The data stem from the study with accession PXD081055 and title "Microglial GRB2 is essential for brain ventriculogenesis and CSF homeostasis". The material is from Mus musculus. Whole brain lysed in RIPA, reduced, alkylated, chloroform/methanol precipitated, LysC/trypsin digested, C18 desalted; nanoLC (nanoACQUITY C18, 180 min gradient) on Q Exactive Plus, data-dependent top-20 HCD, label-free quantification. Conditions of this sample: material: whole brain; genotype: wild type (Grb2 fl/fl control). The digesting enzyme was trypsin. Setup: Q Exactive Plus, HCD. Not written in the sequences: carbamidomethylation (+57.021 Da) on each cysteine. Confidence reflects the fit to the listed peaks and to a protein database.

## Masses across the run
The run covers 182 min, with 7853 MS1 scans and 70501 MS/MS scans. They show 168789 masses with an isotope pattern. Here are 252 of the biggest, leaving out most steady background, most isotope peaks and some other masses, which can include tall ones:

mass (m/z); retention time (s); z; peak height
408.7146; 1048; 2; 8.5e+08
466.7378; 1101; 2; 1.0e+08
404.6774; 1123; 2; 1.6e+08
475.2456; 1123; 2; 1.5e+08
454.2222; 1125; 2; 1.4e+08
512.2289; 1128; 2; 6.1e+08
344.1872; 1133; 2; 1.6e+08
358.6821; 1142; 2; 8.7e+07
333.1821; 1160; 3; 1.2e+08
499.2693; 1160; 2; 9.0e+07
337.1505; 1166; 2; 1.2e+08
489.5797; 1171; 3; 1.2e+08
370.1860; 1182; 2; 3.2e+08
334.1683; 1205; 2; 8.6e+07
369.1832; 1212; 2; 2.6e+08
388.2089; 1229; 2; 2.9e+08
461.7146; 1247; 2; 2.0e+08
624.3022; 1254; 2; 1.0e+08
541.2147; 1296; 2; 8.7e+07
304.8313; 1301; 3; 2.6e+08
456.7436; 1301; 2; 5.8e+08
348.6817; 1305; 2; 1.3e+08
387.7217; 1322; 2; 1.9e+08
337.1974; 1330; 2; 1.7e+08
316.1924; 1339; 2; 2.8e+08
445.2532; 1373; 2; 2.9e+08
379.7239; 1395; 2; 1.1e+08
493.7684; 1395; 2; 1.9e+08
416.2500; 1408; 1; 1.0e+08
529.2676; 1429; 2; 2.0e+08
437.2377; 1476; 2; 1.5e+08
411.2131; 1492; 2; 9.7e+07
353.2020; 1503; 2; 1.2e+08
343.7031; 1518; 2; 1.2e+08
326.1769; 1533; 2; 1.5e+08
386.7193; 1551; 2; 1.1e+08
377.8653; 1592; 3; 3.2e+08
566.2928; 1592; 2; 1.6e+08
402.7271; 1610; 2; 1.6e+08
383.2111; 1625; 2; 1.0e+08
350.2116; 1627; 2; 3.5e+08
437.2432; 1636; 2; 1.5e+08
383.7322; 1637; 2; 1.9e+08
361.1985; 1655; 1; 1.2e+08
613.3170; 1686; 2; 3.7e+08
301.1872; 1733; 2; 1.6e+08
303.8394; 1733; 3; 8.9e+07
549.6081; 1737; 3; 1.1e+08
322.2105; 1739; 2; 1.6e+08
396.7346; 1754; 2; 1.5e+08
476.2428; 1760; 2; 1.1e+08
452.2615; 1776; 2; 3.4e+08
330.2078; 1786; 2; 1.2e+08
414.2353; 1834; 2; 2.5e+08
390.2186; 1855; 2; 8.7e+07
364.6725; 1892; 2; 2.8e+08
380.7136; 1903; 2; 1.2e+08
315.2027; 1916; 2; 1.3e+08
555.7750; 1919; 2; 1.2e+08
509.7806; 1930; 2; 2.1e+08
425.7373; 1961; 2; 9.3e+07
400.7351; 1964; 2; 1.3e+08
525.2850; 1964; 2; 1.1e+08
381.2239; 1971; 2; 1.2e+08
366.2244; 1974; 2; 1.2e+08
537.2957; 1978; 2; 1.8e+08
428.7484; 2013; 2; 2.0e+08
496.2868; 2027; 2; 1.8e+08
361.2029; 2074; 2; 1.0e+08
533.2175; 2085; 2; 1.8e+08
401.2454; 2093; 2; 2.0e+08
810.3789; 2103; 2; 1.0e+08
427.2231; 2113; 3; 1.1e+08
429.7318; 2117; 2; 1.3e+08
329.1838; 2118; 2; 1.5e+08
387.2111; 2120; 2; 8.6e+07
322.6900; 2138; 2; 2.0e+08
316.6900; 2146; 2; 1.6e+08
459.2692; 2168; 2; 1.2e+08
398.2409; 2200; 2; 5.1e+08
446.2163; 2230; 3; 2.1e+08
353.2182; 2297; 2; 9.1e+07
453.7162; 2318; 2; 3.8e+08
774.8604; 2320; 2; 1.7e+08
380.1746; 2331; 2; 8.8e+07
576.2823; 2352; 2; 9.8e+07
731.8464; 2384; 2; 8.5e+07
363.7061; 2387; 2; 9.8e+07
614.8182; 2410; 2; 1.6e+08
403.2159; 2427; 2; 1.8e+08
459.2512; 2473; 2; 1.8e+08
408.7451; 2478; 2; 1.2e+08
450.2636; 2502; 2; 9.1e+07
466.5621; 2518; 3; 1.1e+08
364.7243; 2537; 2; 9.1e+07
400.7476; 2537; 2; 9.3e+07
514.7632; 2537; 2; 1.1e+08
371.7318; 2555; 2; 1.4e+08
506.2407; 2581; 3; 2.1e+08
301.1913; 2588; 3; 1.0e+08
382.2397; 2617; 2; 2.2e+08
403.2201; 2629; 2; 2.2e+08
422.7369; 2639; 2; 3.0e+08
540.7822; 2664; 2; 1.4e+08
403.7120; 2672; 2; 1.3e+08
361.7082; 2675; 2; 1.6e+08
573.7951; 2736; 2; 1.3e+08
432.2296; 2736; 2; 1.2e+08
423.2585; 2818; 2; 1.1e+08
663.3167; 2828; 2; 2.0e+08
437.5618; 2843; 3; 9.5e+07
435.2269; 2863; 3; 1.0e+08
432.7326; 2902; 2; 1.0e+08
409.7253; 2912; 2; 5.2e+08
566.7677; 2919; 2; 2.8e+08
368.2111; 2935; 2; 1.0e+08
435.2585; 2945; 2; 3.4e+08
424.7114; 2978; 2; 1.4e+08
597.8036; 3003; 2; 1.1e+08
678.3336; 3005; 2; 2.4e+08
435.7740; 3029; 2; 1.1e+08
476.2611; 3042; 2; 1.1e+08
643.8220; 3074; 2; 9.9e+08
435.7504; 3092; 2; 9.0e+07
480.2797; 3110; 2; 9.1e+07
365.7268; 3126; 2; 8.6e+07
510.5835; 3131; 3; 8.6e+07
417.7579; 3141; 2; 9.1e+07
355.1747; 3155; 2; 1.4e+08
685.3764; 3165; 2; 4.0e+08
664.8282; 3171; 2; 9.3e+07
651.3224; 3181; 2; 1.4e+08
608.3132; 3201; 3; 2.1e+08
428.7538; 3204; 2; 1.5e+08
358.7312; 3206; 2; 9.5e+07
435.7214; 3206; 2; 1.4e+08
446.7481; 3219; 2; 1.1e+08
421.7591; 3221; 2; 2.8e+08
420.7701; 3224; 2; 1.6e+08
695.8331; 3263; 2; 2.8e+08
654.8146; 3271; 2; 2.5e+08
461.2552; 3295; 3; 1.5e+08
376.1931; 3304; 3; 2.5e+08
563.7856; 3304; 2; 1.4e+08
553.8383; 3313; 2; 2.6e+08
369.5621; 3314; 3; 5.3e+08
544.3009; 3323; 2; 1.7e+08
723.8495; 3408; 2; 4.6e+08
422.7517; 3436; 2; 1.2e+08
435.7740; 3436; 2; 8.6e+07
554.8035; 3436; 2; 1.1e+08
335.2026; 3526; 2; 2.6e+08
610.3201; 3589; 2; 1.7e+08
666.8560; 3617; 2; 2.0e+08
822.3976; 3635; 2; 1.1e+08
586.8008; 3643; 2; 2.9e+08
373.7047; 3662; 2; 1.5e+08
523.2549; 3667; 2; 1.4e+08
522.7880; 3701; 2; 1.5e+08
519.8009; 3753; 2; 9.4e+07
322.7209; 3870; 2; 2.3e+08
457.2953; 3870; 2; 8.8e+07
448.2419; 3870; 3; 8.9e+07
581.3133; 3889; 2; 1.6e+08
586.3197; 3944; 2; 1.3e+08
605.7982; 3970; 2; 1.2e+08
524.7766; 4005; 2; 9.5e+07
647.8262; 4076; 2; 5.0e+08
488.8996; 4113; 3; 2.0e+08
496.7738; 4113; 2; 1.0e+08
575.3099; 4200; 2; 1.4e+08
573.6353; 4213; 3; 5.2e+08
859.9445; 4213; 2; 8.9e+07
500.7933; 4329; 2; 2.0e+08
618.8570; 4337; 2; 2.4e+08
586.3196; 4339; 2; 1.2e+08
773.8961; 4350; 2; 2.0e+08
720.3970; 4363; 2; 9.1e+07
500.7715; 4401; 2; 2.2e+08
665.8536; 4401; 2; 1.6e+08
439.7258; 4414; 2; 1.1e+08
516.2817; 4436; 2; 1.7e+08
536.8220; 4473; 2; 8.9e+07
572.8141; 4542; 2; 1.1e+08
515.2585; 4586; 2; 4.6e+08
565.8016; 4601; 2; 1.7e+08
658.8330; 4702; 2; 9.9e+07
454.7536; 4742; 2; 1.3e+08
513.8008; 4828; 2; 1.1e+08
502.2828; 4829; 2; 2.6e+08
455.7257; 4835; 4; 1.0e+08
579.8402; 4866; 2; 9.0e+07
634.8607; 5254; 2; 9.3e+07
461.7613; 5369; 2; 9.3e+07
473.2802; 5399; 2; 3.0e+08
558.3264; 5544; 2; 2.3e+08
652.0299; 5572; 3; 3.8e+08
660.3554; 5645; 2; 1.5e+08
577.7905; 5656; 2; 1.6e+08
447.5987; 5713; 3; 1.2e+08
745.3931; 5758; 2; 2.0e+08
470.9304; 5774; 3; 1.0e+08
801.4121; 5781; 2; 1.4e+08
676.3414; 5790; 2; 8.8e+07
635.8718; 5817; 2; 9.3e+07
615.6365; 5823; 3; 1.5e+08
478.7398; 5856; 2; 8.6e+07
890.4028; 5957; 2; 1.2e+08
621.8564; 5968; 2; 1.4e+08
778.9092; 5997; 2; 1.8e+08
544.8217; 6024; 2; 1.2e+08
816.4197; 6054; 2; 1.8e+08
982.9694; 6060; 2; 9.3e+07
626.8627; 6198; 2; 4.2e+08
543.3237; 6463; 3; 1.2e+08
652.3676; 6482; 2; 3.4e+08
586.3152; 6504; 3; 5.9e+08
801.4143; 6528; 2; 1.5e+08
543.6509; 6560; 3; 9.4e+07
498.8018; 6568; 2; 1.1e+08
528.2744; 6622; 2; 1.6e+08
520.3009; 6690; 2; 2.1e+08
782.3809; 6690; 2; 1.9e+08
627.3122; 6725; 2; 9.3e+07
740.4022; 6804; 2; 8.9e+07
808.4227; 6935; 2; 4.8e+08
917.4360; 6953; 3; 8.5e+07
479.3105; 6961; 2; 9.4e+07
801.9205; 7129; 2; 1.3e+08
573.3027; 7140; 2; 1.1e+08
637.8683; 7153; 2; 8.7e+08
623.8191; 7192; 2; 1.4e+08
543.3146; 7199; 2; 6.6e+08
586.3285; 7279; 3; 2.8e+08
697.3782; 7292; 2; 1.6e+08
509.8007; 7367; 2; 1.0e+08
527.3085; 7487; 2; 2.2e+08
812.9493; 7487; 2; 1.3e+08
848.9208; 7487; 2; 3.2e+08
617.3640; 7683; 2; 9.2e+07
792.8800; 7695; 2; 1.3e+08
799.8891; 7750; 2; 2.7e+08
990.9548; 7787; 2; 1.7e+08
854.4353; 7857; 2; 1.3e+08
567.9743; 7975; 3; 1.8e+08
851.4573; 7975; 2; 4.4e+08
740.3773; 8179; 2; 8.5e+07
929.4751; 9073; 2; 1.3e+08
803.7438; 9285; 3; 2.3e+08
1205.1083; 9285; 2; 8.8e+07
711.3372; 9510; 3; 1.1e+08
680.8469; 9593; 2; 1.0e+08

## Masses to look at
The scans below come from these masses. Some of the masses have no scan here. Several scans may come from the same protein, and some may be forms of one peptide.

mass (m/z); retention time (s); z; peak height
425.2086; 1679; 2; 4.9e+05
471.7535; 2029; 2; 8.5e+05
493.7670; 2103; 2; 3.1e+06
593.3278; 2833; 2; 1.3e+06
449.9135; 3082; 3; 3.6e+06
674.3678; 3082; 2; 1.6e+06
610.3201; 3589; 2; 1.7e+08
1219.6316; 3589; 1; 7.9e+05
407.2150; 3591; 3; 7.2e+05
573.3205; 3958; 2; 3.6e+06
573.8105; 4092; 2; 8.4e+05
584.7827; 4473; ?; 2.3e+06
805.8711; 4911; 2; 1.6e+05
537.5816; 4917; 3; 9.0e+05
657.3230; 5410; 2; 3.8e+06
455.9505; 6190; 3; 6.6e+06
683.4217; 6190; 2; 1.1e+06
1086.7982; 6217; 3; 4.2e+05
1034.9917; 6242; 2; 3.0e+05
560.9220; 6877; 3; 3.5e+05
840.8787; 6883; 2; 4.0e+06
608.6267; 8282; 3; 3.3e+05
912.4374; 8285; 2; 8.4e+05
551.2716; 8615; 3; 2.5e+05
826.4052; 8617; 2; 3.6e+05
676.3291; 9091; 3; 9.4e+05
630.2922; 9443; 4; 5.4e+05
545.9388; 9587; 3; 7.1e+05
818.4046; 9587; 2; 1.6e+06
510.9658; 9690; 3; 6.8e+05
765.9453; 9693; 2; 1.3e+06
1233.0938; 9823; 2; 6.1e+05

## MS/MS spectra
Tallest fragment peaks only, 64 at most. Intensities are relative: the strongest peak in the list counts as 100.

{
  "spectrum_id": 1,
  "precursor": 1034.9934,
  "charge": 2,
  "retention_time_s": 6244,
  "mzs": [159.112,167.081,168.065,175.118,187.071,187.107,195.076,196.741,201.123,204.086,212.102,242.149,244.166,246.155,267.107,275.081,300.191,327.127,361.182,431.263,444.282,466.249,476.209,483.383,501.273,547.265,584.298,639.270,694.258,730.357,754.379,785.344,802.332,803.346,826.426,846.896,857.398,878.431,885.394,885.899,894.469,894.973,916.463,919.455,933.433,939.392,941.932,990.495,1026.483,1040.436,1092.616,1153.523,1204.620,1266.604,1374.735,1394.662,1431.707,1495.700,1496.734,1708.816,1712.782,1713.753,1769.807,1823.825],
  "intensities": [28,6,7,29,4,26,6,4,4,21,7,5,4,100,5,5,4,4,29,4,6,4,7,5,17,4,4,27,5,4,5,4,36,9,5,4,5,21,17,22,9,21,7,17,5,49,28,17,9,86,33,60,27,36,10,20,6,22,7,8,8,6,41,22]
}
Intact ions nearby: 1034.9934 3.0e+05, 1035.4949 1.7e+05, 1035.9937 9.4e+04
Putative peptide: SVIGGCTQLLTHYYDDAR [0.99]
Source protein: Long-chain-fatty-acid--CoA ligase 6 (Acsl6, Q91WC3)
Peak assignments:
  175.118 y1
  246.155 y2
  361.182 y3
  476.209 y4
  639.270 y5
  802.332 y6
  939.392 y7
  1040.436 y8
  1153.523 y9
  1266.604 y10
  1394.662 y11
  1495.700 y12
  1712.782 y14
  1769.807 y15
  885.394 y15 2+
  941.932 y16 2+
  187.107 b2
  300.191 b3
  916.463 b9
  1823.825 b16
  933.433 y16-NH3 2+
  159.112 a2
  1026.483 precursor-NH3 2+
  187.071 int. DA
  242.149 int. QL
  275.081 int. GGC
  885.899 y15 2+ isotope

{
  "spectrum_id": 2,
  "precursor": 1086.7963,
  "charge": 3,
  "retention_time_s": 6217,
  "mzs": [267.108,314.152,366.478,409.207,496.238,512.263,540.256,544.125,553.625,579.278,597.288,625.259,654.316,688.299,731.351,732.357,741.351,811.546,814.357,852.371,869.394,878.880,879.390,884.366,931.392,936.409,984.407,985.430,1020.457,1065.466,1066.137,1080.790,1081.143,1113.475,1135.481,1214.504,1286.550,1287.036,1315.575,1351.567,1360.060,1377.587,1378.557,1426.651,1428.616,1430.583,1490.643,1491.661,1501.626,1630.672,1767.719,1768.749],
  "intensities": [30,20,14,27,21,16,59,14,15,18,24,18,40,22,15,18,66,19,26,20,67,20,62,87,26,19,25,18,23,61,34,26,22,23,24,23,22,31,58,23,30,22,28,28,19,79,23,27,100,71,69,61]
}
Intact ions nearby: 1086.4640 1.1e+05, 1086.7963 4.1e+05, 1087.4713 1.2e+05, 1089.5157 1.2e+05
Putative peptide: MTVAHM[Oxidation]WFDNQIHEADTTEDQSGTSFDK isolated at M+1 [0.65] / MTVAHM[Oxidation]WFDN[Deamidated]QIHEADTTEDQSGTSFDK [0.15] / MTVAHM[Oxidation]WFDNQ[Deamidated]IHEADTTEDQSGTSFDK [0.10]
Source protein: Sodium/potassium-transporting ATPase subunit alpha-3 (Atp1a3, Q6PIC6)
Peak assignments for the first candidate:
  409.207 y3
  496.238 y4
  597.288 y5
  654.316 y6
  741.351 y7
  869.394 y8
  1113.475 y10
  1214.504 y11
  1315.575 y12
  1430.583 y13
  1501.626 y14
  1630.672 y15
  1767.719 y16
  884.366 y16 2+
  540.256 b5
  1020.457 b8
  1135.481 b9
  625.259 b10 2+
  1377.587 b11
  1490.643 b12
  814.357 b13 2+
  878.880 b14 2+
  579.278 y5-H2O
  852.371 y8-NH3
  314.152 b3-H2O
  1426.651 b12-CH4SO
  512.263 a5
  1080.790 precursor-NH3 3+
  267.108 int. HE
  879.390 b14 2+ isotope

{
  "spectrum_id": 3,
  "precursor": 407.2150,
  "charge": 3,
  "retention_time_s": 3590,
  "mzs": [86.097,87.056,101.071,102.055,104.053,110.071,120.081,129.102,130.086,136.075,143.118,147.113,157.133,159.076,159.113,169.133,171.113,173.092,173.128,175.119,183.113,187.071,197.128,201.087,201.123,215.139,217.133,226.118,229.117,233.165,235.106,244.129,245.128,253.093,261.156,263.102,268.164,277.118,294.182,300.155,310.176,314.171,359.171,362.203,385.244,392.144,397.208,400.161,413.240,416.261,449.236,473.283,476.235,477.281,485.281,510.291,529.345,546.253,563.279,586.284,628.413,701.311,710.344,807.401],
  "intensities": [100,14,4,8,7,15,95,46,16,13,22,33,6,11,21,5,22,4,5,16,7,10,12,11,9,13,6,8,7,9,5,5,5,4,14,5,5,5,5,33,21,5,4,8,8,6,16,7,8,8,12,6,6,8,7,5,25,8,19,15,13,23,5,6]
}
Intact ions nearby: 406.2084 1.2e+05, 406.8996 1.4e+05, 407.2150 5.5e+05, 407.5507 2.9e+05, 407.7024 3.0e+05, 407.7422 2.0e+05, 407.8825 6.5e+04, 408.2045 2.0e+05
Putative peptide: VAEIPFNSTNK [0.99]
Source protein: Sodium/potassium-transporting ATPase subunit alpha-3 (Atp1a3, Q6PIC6) (or a close relative)
Peak assignments:
  147.113 y1
  261.156 y2
  362.203 y3
  449.236 y4
  563.279 y5
  710.344 y6
  807.401 y7
  171.113 b2
  300.155 b3
  413.240 b4
  510.291 b5
  129.102 y1-H2O
  130.086 y1-NH3
  244.129 y2-NH3
  173.092 y3-NH3 2+
  546.253 y5-NH3
  143.118 a2
  385.244 a4
  201.087 int. AE
  217.133 int. PF-CO
  245.128 int. PF
  314.171 int. AEI
  359.171 int. PFN
  86.097 L/I immonium
  87.056 N immonium
  102.055 E immonium
  120.081 F immonium

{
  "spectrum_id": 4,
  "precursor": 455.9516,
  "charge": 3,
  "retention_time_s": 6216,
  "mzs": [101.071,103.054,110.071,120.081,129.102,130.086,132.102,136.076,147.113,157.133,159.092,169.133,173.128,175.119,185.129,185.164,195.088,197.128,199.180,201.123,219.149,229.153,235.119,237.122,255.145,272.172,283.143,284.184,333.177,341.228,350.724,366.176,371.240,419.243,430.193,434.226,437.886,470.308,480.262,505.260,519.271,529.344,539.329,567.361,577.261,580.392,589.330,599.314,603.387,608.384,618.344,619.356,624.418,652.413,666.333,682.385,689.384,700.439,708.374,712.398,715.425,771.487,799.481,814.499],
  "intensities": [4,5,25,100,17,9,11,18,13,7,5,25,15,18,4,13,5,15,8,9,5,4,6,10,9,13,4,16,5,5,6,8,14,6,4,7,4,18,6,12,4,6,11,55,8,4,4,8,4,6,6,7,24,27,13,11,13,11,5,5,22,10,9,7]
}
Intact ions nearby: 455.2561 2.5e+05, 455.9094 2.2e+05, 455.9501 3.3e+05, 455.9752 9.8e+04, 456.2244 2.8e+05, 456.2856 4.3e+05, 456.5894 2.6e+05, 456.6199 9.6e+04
Putative peptide: ALRPTIFPVVPR [0.99]
Source protein: Long-chain-fatty-acid--CoA ligase 6 (Acsl6, Q91WC3)
Peak assignments:
  175.119 y1
  272.172 y2
  371.240 y3
  470.308 y4
  567.361 y5
  284.184 y5 2+
  185.129 b2
  341.228 b3
  539.329 b5
  652.413 b6
  799.481 b7
  255.145 y2-NH3
  157.133 a2
  624.418 a6
  771.487 a7
  120.081 F immonium

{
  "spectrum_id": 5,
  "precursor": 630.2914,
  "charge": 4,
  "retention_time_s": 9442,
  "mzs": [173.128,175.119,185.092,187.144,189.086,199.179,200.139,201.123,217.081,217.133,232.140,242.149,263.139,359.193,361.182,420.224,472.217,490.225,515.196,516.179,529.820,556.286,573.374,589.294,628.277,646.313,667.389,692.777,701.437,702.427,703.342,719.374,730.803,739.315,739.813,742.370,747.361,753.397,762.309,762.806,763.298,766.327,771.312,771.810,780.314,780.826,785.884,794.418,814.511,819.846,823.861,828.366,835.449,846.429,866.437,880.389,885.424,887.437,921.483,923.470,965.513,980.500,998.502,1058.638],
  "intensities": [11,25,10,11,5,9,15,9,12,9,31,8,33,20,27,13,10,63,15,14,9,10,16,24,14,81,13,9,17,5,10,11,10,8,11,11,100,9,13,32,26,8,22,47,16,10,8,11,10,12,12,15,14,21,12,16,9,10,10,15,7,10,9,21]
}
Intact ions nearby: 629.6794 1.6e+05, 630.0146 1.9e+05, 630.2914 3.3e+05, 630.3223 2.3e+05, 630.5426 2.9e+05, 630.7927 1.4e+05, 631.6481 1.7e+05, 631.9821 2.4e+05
Putative peptide: QAADM[Oxidation]ILLDDNFASIVTGVEEGR plus a calcium ion in place of two protons (+37.947 Da), site not determined [0.40]
Source protein: Sodium/potassium-transporting ATPase subunit alpha-3 (Atp1a3, Q6PIC6) (or a close relative), if the peptide is right
Peak assignments:
  175.119 y1
  232.140 y2
  361.182 y3
  490.225 y4
  589.294 y5
  646.313 y6
  747.361 y7
  846.429 y8
  880.389 y16 2+
  472.217 y4-H2O
  515.196 b5-H2O
  516.179 b5-NH3
  628.277 b6-H2O
  173.128 int. SI-CO
  201.123 int. SI

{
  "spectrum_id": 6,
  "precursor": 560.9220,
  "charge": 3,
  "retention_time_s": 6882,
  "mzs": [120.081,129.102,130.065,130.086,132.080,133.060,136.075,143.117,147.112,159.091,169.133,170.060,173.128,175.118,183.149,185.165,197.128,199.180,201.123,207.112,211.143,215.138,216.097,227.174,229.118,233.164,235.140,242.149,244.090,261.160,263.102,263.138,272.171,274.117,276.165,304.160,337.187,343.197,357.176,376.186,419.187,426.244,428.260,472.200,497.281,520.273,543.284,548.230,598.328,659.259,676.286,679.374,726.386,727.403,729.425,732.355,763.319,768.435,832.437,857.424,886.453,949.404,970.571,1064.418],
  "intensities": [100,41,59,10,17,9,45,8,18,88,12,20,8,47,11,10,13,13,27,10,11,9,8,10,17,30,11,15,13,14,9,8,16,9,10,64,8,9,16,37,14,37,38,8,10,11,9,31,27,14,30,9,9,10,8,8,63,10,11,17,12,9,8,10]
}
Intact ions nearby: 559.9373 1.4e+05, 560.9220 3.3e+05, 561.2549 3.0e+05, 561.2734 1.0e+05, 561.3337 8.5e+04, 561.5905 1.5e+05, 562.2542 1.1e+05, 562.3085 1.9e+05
Putative peptide: IFDLQDWSQEDER [0.99]
Source protein: Succinate--CoA ligase [ADP-forming] subunit beta, mitochondrial (Sucla2, Q9Z2I9)
Peak assignments:
  175.118 y1
  304.160 y2
  419.187 y3
  548.230 y4
  676.286 y5
  763.319 y6
  949.404 y7
  1064.418 y8
  261.160 b2
  376.186 b3
  732.355 b6
  659.259 y5-NH3
  233.164 a2
  201.123 int. DL-CO
  216.097 int. SQ
  229.118 int. DL
  242.149 int. LQ
  263.102 int. FD
  274.117 int. WS
  357.176 int. DLQ
  472.200 int. DLQD
  120.081 F immonium
  159.091 W immonium

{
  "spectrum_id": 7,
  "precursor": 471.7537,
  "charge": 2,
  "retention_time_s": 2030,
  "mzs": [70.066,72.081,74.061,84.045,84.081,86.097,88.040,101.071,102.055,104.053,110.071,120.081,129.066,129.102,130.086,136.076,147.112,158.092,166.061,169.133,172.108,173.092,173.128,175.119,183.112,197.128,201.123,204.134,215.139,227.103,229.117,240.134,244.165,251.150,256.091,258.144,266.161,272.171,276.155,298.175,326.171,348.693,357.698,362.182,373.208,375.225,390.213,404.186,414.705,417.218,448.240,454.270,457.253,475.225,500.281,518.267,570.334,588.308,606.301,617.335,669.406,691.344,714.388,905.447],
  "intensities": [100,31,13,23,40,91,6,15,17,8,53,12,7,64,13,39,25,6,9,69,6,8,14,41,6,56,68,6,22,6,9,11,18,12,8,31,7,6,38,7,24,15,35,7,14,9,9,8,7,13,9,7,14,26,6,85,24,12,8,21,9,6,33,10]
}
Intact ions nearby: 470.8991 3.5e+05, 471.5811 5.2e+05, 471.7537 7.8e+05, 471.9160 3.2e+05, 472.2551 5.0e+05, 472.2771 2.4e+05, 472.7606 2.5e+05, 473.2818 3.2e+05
Putative peptide: DIPVTGANR [0.99]
Source protein: Ubiquitin-protein ligase E3C (Ube3c, Q80U95)
Peak assignments:
  175.119 y1
  417.218 y4
  518.267 y5
  617.335 y6
  714.388 y7
  357.698 y7 2+
  229.117 b2
  326.171 b3
  158.092 y1-NH3
  348.693 y7-H2O 2+
  88.040 a1
  201.123 a2
  298.175 a3
  101.071 int. GA-CO
  129.066 int. GA
  169.133 int. PV-CO
  197.128 int. PV
  240.134 int. VTG-H2O
  258.144 int. VTG
  70.066 P immonium
  72.081 V immonium
  74.061 T immonium
  86.097 L/I immonium

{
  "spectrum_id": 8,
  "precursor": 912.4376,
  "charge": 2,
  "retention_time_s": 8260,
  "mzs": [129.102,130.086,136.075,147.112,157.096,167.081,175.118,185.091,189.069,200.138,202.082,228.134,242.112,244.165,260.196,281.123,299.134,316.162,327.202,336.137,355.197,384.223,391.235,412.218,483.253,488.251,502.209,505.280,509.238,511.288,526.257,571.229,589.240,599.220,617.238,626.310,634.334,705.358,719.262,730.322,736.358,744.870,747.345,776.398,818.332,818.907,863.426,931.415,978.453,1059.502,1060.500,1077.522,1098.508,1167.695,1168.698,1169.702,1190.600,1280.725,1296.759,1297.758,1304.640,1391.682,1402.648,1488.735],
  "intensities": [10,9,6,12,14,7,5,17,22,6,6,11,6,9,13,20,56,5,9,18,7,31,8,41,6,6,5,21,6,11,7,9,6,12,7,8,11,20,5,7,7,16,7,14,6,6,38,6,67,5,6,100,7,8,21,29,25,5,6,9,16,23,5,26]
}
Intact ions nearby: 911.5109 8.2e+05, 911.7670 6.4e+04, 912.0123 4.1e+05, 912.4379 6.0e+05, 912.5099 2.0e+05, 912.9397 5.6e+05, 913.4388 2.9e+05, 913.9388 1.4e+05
Putative peptide: MGFPSNIVDSAAENMIK [0.99]
Source protein: Succinate--CoA ligase [ADP-forming] subunit beta, mitochondrial (Sucla2, Q9Z2I9)
Peak assignments:
  147.112 y1
  260.196 y2
  391.235 y3
  505.280 y4
  705.358 y6
  776.398 y7
  863.426 y8
  978.453 y9
  1077.522 y10
  1190.600 y11
  1304.640 y12
  1391.682 y13
  1488.735 y14
  744.870 y14 2+
  189.069 b2
  336.137 b3
  747.345 b7
  129.102 y1-H2O
  130.086 y1-NH3
  488.251 y4-NH3
  1059.502 y10-H2O
  1060.500 y10-NH3
  736.358 y14-NH3 2+
  502.209 b5-H2O
  617.238 b6-NH3
  730.322 b7-NH3
  157.096 int. PS-CO
  167.081 int. PS-H2O
  185.091 int. PS
  200.138 int. NI-CO
  202.082 int. SN
  228.134 int. NI
  281.123 int. PSN-H2O
  299.134 int. PSN
  327.202 int. NIV
  412.218 int. PSNI
  511.288 int. PSNIV
  626.310 int. PSNIVD

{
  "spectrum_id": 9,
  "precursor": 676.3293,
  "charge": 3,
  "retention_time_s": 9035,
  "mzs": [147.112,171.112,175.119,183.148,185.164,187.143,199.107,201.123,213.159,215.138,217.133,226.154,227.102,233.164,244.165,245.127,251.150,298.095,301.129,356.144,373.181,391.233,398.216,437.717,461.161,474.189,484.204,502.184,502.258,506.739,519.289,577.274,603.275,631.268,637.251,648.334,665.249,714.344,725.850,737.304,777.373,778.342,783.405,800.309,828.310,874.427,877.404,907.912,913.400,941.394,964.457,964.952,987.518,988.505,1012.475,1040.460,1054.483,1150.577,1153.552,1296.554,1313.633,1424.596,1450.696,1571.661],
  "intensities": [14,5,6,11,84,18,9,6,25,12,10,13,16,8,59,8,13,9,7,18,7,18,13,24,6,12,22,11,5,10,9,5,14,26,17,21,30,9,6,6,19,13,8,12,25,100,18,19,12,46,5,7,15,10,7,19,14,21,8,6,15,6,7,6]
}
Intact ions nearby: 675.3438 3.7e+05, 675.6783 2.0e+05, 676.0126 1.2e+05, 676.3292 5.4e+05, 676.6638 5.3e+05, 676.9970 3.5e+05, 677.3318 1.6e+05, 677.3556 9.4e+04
Putative peptide: VLGFCHYYLPEEQFPK [0.99]
Source protein: Sodium/potassium-transporting ATPase subunit alpha-3 (Atp1a3, Q6PIC6)
Peak assignments:
  147.112 y1
  244.165 y2
  391.233 y3
  519.289 y4
  648.334 y5
  777.373 y6
  874.427 y7
  437.717 y7 2+
  987.518 y8
  1150.577 y9
  1313.633 y10
  1450.696 y11
  725.850 y11 2+
  907.912 y14 2+
  964.457 y15 2+
  213.159 b2
  577.274 b5
  714.344 b6
  877.404 b7
  1040.460 b8
  1153.552 b9
  226.154 y2-H2O
  502.258 y4-NH3
  185.164 a2
  171.112 int. LG
  199.107 int. PE-CO
  217.133 int. FP-CO
  227.102 int. PE
  245.127 int. FP
  298.095 int. CH
  301.129 int. HY
  356.144 int. PEE
  461.161 int. CHY
  484.204 int. PEEQ
  502.184 int. GFCH
  631.268 int. PEEQF
  964.952 y15 2+ isotope

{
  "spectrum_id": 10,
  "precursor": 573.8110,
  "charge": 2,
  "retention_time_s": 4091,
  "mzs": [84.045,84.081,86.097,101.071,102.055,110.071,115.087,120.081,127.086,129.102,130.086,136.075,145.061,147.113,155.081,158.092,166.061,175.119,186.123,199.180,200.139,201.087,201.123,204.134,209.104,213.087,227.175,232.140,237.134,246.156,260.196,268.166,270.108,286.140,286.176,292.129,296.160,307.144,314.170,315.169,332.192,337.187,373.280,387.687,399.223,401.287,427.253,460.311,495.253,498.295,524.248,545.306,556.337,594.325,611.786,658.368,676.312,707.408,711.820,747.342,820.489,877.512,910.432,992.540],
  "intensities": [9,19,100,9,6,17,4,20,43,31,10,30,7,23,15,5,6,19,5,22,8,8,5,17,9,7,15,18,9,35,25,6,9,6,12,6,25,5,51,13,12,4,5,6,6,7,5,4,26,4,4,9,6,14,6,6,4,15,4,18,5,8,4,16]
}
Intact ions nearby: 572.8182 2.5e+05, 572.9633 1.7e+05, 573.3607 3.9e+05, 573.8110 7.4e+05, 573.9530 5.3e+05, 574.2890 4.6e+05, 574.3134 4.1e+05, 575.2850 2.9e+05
Putative peptide: GPN[Deamidated]GLLVYQGK [0.99]
Source protein: NADH-cytochrome b5 reductase 3 (Cyb5r3, Q9DCN2)
Peak assignments:
  147.113 y1
  204.134 y2
  332.192 y3
  495.253 y4
  594.325 y5
  707.408 y6
  820.489 y7
  877.512 y8
  992.540 y9
  155.081 b2
  270.108 b3
  129.102 y1-H2O
  130.086 y1-NH3
  186.123 y2-H2O
  315.169 y3-NH3
  127.086 a2
  199.180 int. LL-CO
  213.087 int. PN[Deamidated]
  227.175 int. LL
  286.140 int. N[Deamidated]GL
  292.129 int. YQ
  399.223 int. N[Deamidated]GLL
  84.045 Q-NH3 immonium
  84.081 K-NH3 immonium
  86.097 L/I immonium
  101.071 Q immonium
  136.075 Y immonium

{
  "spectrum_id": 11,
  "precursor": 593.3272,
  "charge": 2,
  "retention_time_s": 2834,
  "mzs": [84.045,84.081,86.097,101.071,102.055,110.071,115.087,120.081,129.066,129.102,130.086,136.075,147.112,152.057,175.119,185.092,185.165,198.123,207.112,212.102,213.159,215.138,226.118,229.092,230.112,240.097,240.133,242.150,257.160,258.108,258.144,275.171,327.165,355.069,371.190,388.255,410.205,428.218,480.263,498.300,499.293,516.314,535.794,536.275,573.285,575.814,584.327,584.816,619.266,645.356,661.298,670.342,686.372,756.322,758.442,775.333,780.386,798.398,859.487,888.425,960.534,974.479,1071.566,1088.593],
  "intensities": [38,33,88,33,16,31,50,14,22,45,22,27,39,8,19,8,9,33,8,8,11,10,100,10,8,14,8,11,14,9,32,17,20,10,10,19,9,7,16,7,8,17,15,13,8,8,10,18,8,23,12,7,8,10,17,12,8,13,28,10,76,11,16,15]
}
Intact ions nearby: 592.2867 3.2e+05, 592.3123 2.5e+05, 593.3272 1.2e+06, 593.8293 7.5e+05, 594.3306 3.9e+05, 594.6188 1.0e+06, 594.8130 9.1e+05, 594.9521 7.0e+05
Putative peptide: PQTTLEQLQK [0.90]
Peak assignments:
  147.112 y1
  275.171 y2
  388.255 y3
  516.314 y4
  645.356 y5
  758.442 y6
  859.487 y7
  960.534 y8
  1088.593 y9
  226.118 b2
  327.165 b3
  428.218 b4
  670.342 b6
  798.398 b7
  129.102 y1-H2O
  130.086 y1-NH3
  257.160 y2-H2O
  258.144 y2-NH3
  498.300 y4-H2O
  1071.566 y9-NH3
  535.794 y9-H2O 2+
  410.205 b4-H2O
  780.386 b7-H2O
  198.123 a2
  584.816 precursor-NH3 2+
  212.102 int. QT-H2O
  215.138 int. TL
  230.112 int. QT
  240.097 int. EQ-H2O
  242.150 int. QL
  258.108 int. EQ
  371.190 int. LEQ
  84.045 E-H2O immonium
  84.081 K-NH3 immonium
  86.097 L/I immonium
  101.071 Q immonium
  102.055 E immonium

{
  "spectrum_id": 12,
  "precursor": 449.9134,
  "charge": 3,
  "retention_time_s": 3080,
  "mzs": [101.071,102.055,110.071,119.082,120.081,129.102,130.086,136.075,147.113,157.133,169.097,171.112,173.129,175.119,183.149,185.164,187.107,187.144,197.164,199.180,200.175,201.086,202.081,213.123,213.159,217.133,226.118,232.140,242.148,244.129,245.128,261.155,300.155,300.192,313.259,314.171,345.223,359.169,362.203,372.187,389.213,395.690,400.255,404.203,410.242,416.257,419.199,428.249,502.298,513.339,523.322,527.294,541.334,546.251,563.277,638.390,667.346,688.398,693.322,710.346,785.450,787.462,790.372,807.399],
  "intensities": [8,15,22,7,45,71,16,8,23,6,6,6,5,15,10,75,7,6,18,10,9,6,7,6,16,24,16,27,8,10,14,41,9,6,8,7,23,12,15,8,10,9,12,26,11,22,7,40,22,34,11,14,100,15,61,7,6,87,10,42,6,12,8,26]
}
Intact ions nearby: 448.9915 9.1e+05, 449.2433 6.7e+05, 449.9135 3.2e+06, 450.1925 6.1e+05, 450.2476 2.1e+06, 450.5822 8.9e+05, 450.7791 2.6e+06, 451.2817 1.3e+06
Relative to scan 3, this peptide measures about 128.10 Da heavier. Shared peaks include scan 3's y1, y2, y3, y5, y6 and y7. Moved by the same mass: that scan's b3 to 428.249 (b4 here), b4 to 541.334 (b5 here), b5 to 638.390 (b6 here).
Putative peptide: KVAEIPFNSTNK [0.99]
Source protein: Sodium/potassium-transporting ATPase subunit alpha-3 (Atp1a3, Q6PIC6) (or a close relative)
Peak assignments:
  147.113 y1
  261.155 y2
  362.203 y3
  563.277 y5
  710.346 y6
  807.399 y7
  404.203 y7 2+
  428.249 b4
  541.334 b5
  638.390 b6
  785.450 b7
  129.102 y1-H2O
  130.086 y1-NH3
  244.129 y2-NH3
  546.251 y5-NH3
  693.322 y6-NH3
  790.372 y7-NH3
  395.690 y7-NH3 2+
  410.242 b4-H2O
  523.322 b5-H2O
  200.175 a2
  400.255 a4
  513.339 a5
  171.112 int. VA
  201.086 int. AE
  202.081 int. NS
  217.133 int. PF-CO
  245.128 int. PF
  300.155 int. VAE
  314.171 int. AEI
  359.169 int. PFN
  102.055 E immonium
  120.081 F immonium

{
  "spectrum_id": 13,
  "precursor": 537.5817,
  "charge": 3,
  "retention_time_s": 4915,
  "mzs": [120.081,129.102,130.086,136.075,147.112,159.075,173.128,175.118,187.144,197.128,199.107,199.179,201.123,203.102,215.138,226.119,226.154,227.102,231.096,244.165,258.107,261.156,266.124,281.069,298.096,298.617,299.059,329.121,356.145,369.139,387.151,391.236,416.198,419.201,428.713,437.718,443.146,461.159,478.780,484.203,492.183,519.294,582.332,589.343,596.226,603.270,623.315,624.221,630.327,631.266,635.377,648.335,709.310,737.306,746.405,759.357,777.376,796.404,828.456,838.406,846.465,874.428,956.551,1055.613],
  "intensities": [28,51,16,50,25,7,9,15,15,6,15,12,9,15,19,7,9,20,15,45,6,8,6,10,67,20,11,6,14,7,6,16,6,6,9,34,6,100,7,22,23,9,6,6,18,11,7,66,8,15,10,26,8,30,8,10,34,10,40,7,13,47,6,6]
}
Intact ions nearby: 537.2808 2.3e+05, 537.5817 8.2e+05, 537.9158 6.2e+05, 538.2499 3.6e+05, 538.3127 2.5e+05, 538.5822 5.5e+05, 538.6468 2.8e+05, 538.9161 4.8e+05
Relative to scan 9, the neutral mass is about 416.24 Da lighter. Shared peaks include that scan's y1, y2, y3, y4, y5, y6, y7 and y7 2+. Moved by the same mass: that scan's b6 to 298.096 (b2 here), b7 to 461.159 (b3 here), b8 to 624.221 (b4 here), b9 to 737.306 (b5 here).
Putative peptide: CHYYLPEEQFPK [0.99]
Source protein: Sodium/potassium-transporting ATPase subunit alpha-3 (Atp1a3, Q6PIC6)
Peak assignments:
  147.112 y1
  244.165 y2
  391.236 y3
  519.294 y4
  648.335 y5
  777.376 y6
  874.428 y7
  437.718 y7 2+
  298.096 b2
  461.159 b3
  624.221 b4
  737.306 b5
  129.102 y1-H2O
  130.086 y1-NH3
  226.154 y2-H2O
  630.327 y5-H2O
  428.713 y7-H2O 2+
  443.146 b3-H2O
  596.226 a4
  709.310 a5
  199.107 int. PE-CO
  227.102 int. PE
  258.107 int. EQ
  356.145 int. PEE
  369.139 int. EEQ-H2O
  387.151 int. EEQ
  484.203 int. PEEQ
  120.081 F immonium
  136.075 Y immonium

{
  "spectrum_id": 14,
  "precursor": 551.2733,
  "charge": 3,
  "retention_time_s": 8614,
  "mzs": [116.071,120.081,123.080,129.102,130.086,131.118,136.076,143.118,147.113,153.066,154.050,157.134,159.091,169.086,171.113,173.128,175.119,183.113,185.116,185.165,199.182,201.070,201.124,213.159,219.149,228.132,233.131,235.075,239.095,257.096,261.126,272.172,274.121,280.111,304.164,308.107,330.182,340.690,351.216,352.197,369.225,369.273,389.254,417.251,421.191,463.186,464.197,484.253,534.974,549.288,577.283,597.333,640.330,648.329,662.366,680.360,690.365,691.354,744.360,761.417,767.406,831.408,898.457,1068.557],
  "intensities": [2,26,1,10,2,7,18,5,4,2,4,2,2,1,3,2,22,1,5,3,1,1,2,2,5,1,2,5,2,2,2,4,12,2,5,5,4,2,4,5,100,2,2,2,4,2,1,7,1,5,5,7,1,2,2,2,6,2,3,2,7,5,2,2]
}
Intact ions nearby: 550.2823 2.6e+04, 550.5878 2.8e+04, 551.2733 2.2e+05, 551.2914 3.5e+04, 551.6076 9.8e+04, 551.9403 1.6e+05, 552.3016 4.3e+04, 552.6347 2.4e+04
Putative peptide: LCFVGLMSM[Oxidation]IDPPR [0.98]
Source protein: Sodium/potassium-transporting ATPase subunit alpha-3 (Atp1a3, Q6PIC6) (or a close relative)
Peak assignments:
  175.119 y1
  272.172 y2
  369.225 y3
  185.116 y3 2+
  484.253 y4
  597.333 y5
  831.408 y7
  274.121 b2
  421.191 b3
  577.283 b5
  690.365 b6
  351.216 y3-H2O
  352.197 y3-NH3
  767.406 y7-CH4SO
  1068.557 y10-CH4SO
  549.288 a5
  662.366 a6
  143.118 int. GL-CO
  171.113 int. GL
  233.131 int. M[Oxidation]I-CO
  235.075 int. SM[Oxidation]
  261.126 int. M[Oxidation]I
  280.111 int. CF-CO
  304.164 int. FVG
  308.107 int. CF
  417.251 int. FVGL
  463.186 int. SM[Oxidation]ID
  464.197 int. CFVG
  120.081 F immonium

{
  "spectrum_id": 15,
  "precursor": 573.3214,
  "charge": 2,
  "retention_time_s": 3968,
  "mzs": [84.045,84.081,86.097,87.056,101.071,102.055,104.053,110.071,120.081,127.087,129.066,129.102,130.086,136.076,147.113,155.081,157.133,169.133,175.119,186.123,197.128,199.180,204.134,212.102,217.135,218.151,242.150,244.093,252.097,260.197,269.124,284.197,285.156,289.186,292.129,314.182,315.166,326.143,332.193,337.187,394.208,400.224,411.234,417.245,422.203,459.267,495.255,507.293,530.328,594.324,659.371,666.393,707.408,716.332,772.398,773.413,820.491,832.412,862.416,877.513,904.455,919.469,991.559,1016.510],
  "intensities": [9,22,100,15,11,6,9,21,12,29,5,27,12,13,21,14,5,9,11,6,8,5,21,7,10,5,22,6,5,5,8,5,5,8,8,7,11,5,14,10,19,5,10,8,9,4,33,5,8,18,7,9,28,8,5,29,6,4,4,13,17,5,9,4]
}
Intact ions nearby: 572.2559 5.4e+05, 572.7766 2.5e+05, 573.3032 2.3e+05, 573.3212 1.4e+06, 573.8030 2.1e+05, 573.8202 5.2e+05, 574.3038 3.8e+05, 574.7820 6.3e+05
Against scan 10, the neutral mass is about 0.98 Da lighter. Shared peaks include that scan's y1, y2, y3, y4, y5, y6, y7 and y8. Shifted by that mass: scan 10's b3 to 269.124, y9 to 991.559.
Putative peptide: GPNGLLVYQGK [0.99]
Source protein: NADH-cytochrome b5 reductase 3 (Cyb5r3, Q9DCN2)
Peak assignments:
  147.113 y1
  204.134 y2
  332.193 y3
  495.255 y4
  594.324 y5
  707.408 y6
  820.491 y7
  877.513 y8
  991.559 y9
  155.081 b2
  269.124 b3
  326.143 b4
  129.102 y1-H2O
  130.086 y1-NH3
  186.123 y2-H2O
  314.182 y3-H2O
  315.166 y3-NH3
  252.097 b3-NH3
  422.203 b5-NH3
  127.087 a2
  212.102 int. PN
  284.197 int. GLL
  285.156 int. NGL
  292.129 int. YQ
  84.045 Q-NH3 immonium
  84.081 K-NH3 immonium
  86.097 L/I immonium
  87.056 N immonium
  101.071 Q immonium
  136.076 Y immonium

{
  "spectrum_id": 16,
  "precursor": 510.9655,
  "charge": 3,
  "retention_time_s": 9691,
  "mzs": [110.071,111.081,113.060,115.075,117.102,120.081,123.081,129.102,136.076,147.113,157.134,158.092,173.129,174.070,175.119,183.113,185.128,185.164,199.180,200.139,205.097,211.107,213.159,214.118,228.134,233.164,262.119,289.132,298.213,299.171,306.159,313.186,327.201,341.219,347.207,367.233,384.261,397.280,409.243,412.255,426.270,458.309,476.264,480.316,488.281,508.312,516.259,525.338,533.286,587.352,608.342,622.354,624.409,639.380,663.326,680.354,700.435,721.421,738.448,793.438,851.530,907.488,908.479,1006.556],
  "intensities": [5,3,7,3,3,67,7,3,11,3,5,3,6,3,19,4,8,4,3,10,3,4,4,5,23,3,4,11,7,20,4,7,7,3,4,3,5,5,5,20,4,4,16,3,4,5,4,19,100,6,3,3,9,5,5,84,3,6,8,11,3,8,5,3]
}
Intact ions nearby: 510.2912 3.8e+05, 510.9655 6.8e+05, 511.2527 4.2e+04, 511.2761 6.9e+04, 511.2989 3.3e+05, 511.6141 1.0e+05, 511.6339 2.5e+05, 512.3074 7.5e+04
Putative peptide: VQAILVNIFGGIMR [0.99]
Source protein: Succinate--CoA ligase [ADP-forming] subunit beta, mitochondrial (Sucla2, Q9Z2I9)
Peak assignments:
  175.119 y1
  306.159 y2
  476.264 y4
  533.286 y5
  680.354 y6
  793.438 y7
  907.488 y8
  1006.556 y9
  228.134 b2
  299.171 b3
  412.255 b4
  525.338 b5
  624.409 b6
  738.448 b7
  851.530 b8
  158.092 y1-NH3
  289.132 y2-NH3
  516.259 y5-NH3
  663.326 y6-NH3
  211.107 b2-NH3
  508.312 b5-NH3
  721.421 b7-NH3
  200.139 a2
  384.261 a4
  157.134 int. AI-CO
  185.128 int. AI
  185.164 int. LV-CO
  205.097 int. FG
  213.159 int. LV
  214.118 int. VN
  262.119 int. FGG
  298.213 int. AIL
  313.186 int. QAI
  327.201 int. LVN
  397.280 int. AILV
  426.270 int. QAIL
  120.081 F immonium

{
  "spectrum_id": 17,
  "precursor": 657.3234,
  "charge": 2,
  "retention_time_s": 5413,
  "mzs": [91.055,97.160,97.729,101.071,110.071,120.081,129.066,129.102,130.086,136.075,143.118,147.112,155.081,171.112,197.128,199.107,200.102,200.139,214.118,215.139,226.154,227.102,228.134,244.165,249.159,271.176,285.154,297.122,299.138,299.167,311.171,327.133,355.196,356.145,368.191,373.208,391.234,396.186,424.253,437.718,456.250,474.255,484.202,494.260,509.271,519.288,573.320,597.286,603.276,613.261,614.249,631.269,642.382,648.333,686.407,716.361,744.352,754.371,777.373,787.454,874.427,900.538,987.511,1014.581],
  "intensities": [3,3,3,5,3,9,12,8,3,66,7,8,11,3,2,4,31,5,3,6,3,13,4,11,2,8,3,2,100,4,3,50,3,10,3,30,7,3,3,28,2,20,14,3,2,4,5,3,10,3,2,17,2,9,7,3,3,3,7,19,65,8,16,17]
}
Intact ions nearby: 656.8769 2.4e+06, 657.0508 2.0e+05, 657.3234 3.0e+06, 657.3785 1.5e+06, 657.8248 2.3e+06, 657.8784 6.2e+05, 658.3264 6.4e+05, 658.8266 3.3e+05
Relative to scan 13, the neutral mass is about 297.09 Da lighter. The peaks in common include scan 13's y1, y2, y3, y4, y5, y6, y7 and y7 2+. Moved by the same mass: that scan's b4 to 327.133 (b2 here).
Putative peptide: YYLPEEQFPK [0.99]
Source protein: Sodium/potassium-transporting ATPase subunit alpha-3 (Atp1a3, Q6PIC6)
Peak assignments:
  147.112 y1
  244.165 y2
  391.234 y3
  519.288 y4
  648.333 y5
  777.373 y6
  874.427 y7
  437.718 y7 2+
  987.511 y8
  494.260 y8 2+
  327.133 b2
  129.102 y1-H2O
  130.086 y1-NH3
  226.154 y2-H2O
  299.138 a2
  199.107 int. PE-CO
  227.102 int. PE
  356.145 int. PEE
  484.202 int. PEEQ
  631.269 int. PEEQF
  101.071 Q immonium
  120.081 F immonium
  136.075 Y immonium

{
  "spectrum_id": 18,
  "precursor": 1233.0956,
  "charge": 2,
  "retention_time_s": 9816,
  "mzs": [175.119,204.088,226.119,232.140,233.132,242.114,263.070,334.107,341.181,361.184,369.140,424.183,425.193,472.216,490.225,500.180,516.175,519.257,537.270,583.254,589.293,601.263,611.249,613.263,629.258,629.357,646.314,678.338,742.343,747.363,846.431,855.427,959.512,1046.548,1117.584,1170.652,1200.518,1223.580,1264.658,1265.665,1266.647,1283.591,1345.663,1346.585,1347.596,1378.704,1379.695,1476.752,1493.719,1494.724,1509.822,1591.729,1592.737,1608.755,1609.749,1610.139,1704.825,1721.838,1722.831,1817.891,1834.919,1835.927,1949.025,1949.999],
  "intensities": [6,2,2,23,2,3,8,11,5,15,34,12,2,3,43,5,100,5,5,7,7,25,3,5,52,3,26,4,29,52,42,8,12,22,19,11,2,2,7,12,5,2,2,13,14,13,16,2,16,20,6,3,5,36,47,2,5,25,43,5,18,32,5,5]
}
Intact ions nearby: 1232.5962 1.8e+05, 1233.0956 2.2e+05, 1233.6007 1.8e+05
Putative peptide: Q[Deamidated]AADMILLDDNFASIVTGVEEGR [0.95]
Source protein: Sodium/potassium-transporting ATPase subunit alpha-3 (Atp1a3, Q6PIC6) (or a close relative)
Peak assignments:
  175.119 y1
  232.140 y2
  361.184 y3
  490.225 y4
  589.293 y5
  646.314 y6
  747.363 y7
  846.431 y8
  959.512 y9
  1046.548 y10
  1117.584 y11
  1264.658 y12
  1378.704 y13
  1493.719 y14
  1608.755 y15
  1721.838 y16
  1834.919 y17
  472.216 y4-H2O
  1591.729 y15-NH3
  1817.891 y17-NH3
  369.140 b4-H2O
  500.180 b5-H2O
  613.263 b6-H2O
  1494.724 y14 isotope
  1592.737 y15-NH3 isotope
  1609.749 y15 isotope
  1722.831 y16 isotope
  1835.927 y17 isotope

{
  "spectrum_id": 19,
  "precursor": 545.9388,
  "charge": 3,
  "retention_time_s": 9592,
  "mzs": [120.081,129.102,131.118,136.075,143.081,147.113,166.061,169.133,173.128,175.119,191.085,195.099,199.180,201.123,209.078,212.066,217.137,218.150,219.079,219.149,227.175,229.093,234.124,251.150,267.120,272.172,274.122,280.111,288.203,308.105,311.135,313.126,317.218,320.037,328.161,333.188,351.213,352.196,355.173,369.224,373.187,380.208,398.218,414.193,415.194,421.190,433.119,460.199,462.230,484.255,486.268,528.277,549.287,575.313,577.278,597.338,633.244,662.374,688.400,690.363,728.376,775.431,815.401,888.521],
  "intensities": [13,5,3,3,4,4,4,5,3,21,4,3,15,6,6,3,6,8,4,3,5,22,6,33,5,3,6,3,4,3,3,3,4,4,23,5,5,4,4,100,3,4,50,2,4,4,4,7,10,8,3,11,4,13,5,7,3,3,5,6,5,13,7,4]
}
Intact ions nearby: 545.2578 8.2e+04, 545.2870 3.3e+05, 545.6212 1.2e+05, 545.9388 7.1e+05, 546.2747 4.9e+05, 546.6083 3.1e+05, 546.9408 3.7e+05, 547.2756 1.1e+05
Relative to scan 14, the neutral mass is about 16.00 Da lighter. Recurring here: scan 14's b3, b5, b6, y1, y2, y3, y4 and y5. Shifted by that mass: that scan's y7 to 815.401.
Putative peptide: LCFVGLMSMIDPPR [0.99]
Source protein: Sodium/potassium-transporting ATPase subunit alpha-3 (Atp1a3, Q6PIC6) (or a close relative)
Peak assignments:
  175.119 y1
  272.172 y2
  369.224 y3
  484.255 y4
  597.338 y5
  728.376 y6
  815.401 y7
  274.122 b2
  421.190 b3
  577.278 b5
  690.363 b6
  351.213 y3-H2O
  352.196 y3-NH3
  549.287 a5
  662.374 a6
  120.081 F immonium

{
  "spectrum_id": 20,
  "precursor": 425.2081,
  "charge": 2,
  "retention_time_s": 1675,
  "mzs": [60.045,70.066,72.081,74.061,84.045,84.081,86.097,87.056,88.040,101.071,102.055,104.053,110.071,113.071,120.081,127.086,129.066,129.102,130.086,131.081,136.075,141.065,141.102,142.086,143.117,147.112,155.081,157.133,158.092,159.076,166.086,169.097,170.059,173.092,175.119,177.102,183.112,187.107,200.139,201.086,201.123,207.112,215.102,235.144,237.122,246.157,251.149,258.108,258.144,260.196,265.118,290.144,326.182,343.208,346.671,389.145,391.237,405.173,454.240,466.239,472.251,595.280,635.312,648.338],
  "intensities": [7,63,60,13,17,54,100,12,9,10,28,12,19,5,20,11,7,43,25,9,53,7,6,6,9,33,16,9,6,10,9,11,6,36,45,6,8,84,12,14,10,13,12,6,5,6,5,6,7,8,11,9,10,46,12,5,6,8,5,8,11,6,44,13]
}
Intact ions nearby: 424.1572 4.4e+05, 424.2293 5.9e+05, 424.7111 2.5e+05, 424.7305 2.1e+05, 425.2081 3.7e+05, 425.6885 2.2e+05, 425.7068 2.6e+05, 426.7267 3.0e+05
Putative peptide: DVYEPAR [0.98]
Source protein: ADP-ribosylhydrolase ARH3 (Adprs, Q8CG72)
Peak assignments:
  175.119 y1
  246.157 y2
  343.208 y3
  472.251 y4
  635.312 y5
  215.102 b2
  158.092 y1-NH3
  326.182 y3-NH3
  454.240 y4-H2O
  88.040 a1
  187.107 a2
  70.066 P immonium
  72.081 V immonium
  84.045 E-H2O immonium
  102.055 E immonium
  136.075 Y immonium

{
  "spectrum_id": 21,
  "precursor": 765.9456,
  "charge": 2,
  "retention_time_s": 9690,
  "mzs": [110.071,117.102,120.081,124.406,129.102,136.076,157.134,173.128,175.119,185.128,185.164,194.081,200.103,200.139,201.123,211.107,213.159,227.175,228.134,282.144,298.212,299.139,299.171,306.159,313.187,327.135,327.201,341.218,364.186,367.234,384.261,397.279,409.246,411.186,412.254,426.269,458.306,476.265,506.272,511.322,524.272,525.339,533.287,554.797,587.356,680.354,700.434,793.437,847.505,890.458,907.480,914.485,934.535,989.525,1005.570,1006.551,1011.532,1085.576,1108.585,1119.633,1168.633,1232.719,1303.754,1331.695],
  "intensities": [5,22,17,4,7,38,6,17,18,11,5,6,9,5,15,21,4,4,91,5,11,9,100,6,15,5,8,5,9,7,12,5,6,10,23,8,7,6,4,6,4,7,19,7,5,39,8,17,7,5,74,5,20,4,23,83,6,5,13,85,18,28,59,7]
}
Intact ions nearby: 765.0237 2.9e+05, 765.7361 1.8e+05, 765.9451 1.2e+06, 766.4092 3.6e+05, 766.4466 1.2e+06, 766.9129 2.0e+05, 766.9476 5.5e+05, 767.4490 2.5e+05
The same neutral mass as scan 16, in a different charge state and at about the same time. Recurring here: that scan's y1, y2, y4, y5, y6, y7, y8 and y9.
Putative peptide: VQAILVNIFGGIMR [0.99]
Source protein: Succinate--CoA ligase [ADP-forming] subunit beta, mitochondrial (Sucla2, Q9Z2I9)
Peak assignments:
  175.119 y1
  306.159 y2
  476.265 y4
  533.287 y5
  680.354 y6
  793.437 y7
  907.480 y8
  1006.551 y9
  1119.633 y10
  1232.719 y11
  1303.754 y12
  228.134 b2
  299.171 b3
  412.254 b4
  525.339 b5
  890.458 y8-NH3
  989.525 y9-NH3
  211.107 b2-NH3
  282.144 b3-NH3
  200.139 a2
  384.261 a4
  157.134 int. AI-CO
  185.128 int. AI
  185.164 int. LV-CO
  200.103 int. QA
  213.159 int. LV
  227.175 int. IL
  298.212 int. AIL
  313.187 int. QAI
  327.201 int. LVN
  397.279 int. AILV
  426.269 int. QAIL
  120.081 F immonium
Probable second peptide in the scan: SLYYASFLEALVR/2 at m/z 766.41, with b2 201.123, b3 364.186, y4 458.306, y6 700.434, y7 847.505, y8 934.535, y9 1005.570, y10 1168.633, y11 1331.695

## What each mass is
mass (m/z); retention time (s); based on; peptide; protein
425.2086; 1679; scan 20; DVYEPAR; Adprs
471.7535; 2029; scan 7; DIPVTGANR; Ube3c
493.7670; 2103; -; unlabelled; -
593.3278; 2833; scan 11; PQTTLEQLQK; -
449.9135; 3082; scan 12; KVAEIPFNSTNK; Atp1a3 (or a close relative)
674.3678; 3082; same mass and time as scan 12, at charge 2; KVAEIPFNSTNK; Atp1a3 (or a close relative)
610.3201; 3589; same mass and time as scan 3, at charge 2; VAEIPFNSTNK; Atp1a3 (or a close relative)
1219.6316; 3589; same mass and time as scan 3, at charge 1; VAEIPFNSTNK; Atp1a3 (or a close relative)
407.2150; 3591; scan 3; VAEIPFNSTNK; Atp1a3 (or a close relative)
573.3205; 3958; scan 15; GPNGLLVYQGK; Cyb5r3
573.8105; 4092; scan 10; GPN[Deamidated]GLLVYQGK; Cyb5r3
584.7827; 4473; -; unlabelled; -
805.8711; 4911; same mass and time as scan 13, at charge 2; CHYYLPEEQFPK; Atp1a3
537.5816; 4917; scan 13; CHYYLPEEQFPK; Atp1a3
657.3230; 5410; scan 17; YYLPEEQFPK; Atp1a3
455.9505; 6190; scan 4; ALRPTIFPVVPR; Acsl6
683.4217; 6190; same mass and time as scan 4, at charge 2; ALRPTIFPVVPR; Acsl6
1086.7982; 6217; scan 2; MTVAHM[Oxidation]WFDNQIHEADTTEDQSGTSFDK isolated at M+1 (modification uncertain); Atp1a3
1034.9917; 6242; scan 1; SVIGGCTQLLTHYYDDAR; Acsl6
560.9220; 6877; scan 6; IFDLQDWSQEDER; Sucla2
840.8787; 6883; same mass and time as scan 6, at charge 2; IFDLQDWSQEDER; Sucla2
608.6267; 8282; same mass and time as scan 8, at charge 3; MGFPSNIVDSAAENMIK; Sucla2
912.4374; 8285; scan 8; MGFPSNIVDSAAENMIK; Sucla2
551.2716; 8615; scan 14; LCFVGLMSM[Oxidation]IDPPR; Atp1a3 (or a close relative)
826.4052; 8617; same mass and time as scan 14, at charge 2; LCFVGLMSM[Oxidation]IDPPR; Atp1a3 (or a close relative)
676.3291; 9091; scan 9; VLGFCHYYLPEEQFPK; Atp1a3
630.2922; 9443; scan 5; QAADM[Oxidation]ILLDDNFASIVTGVEEGR plus a calcium ion in place of two protons (+37.947 Da), site not determined (only a guess); Atp1a3 (or a close relative), if the peptide is right
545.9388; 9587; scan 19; LCFVGLMSMIDPPR; Atp1a3 (or a close relative)
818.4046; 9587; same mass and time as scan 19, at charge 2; LCFVGLMSMIDPPR; Atp1a3 (or a close relative)
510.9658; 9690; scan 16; VQAILVNIFGGIMR; Sucla2
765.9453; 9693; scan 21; VQAILVNIFGGIMR; Sucla2
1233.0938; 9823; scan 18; Q[Deamidated]AADMILLDDNFASIVTGVEEGR; Atp1a3 (or a close relative)

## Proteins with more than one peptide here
- Scans 1 and 4: 2 peptides of Long-chain-fatty-acid--CoA ligase 6 (Acsl6, Q91WC3). These scans cover residues 73-90 and 357-368 of its 697 residues.
- Scans 2, 3, 9, 12, 13, 14, 17, 18 and 19: 8 peptides of Sodium/potassium-transporting ATPase subunit alpha-3 (Atp1a3, Q6PIC6). These scans cover residues 376-403, 466-477, 542-557, 573-586 and 734-756 of its 1013 residues. 4 of the peptides could also come from a close relative. Scan 5 may belong here too.
- Scans 6, 8, 16 and 21: 3 peptides of Succinate--CoA ligase [ADP-forming] subunit beta, mitochondrial (Sucla2, Q9Z2I9). These scans cover residues 226-242, 288-300 and 370-383 of its 463 residues.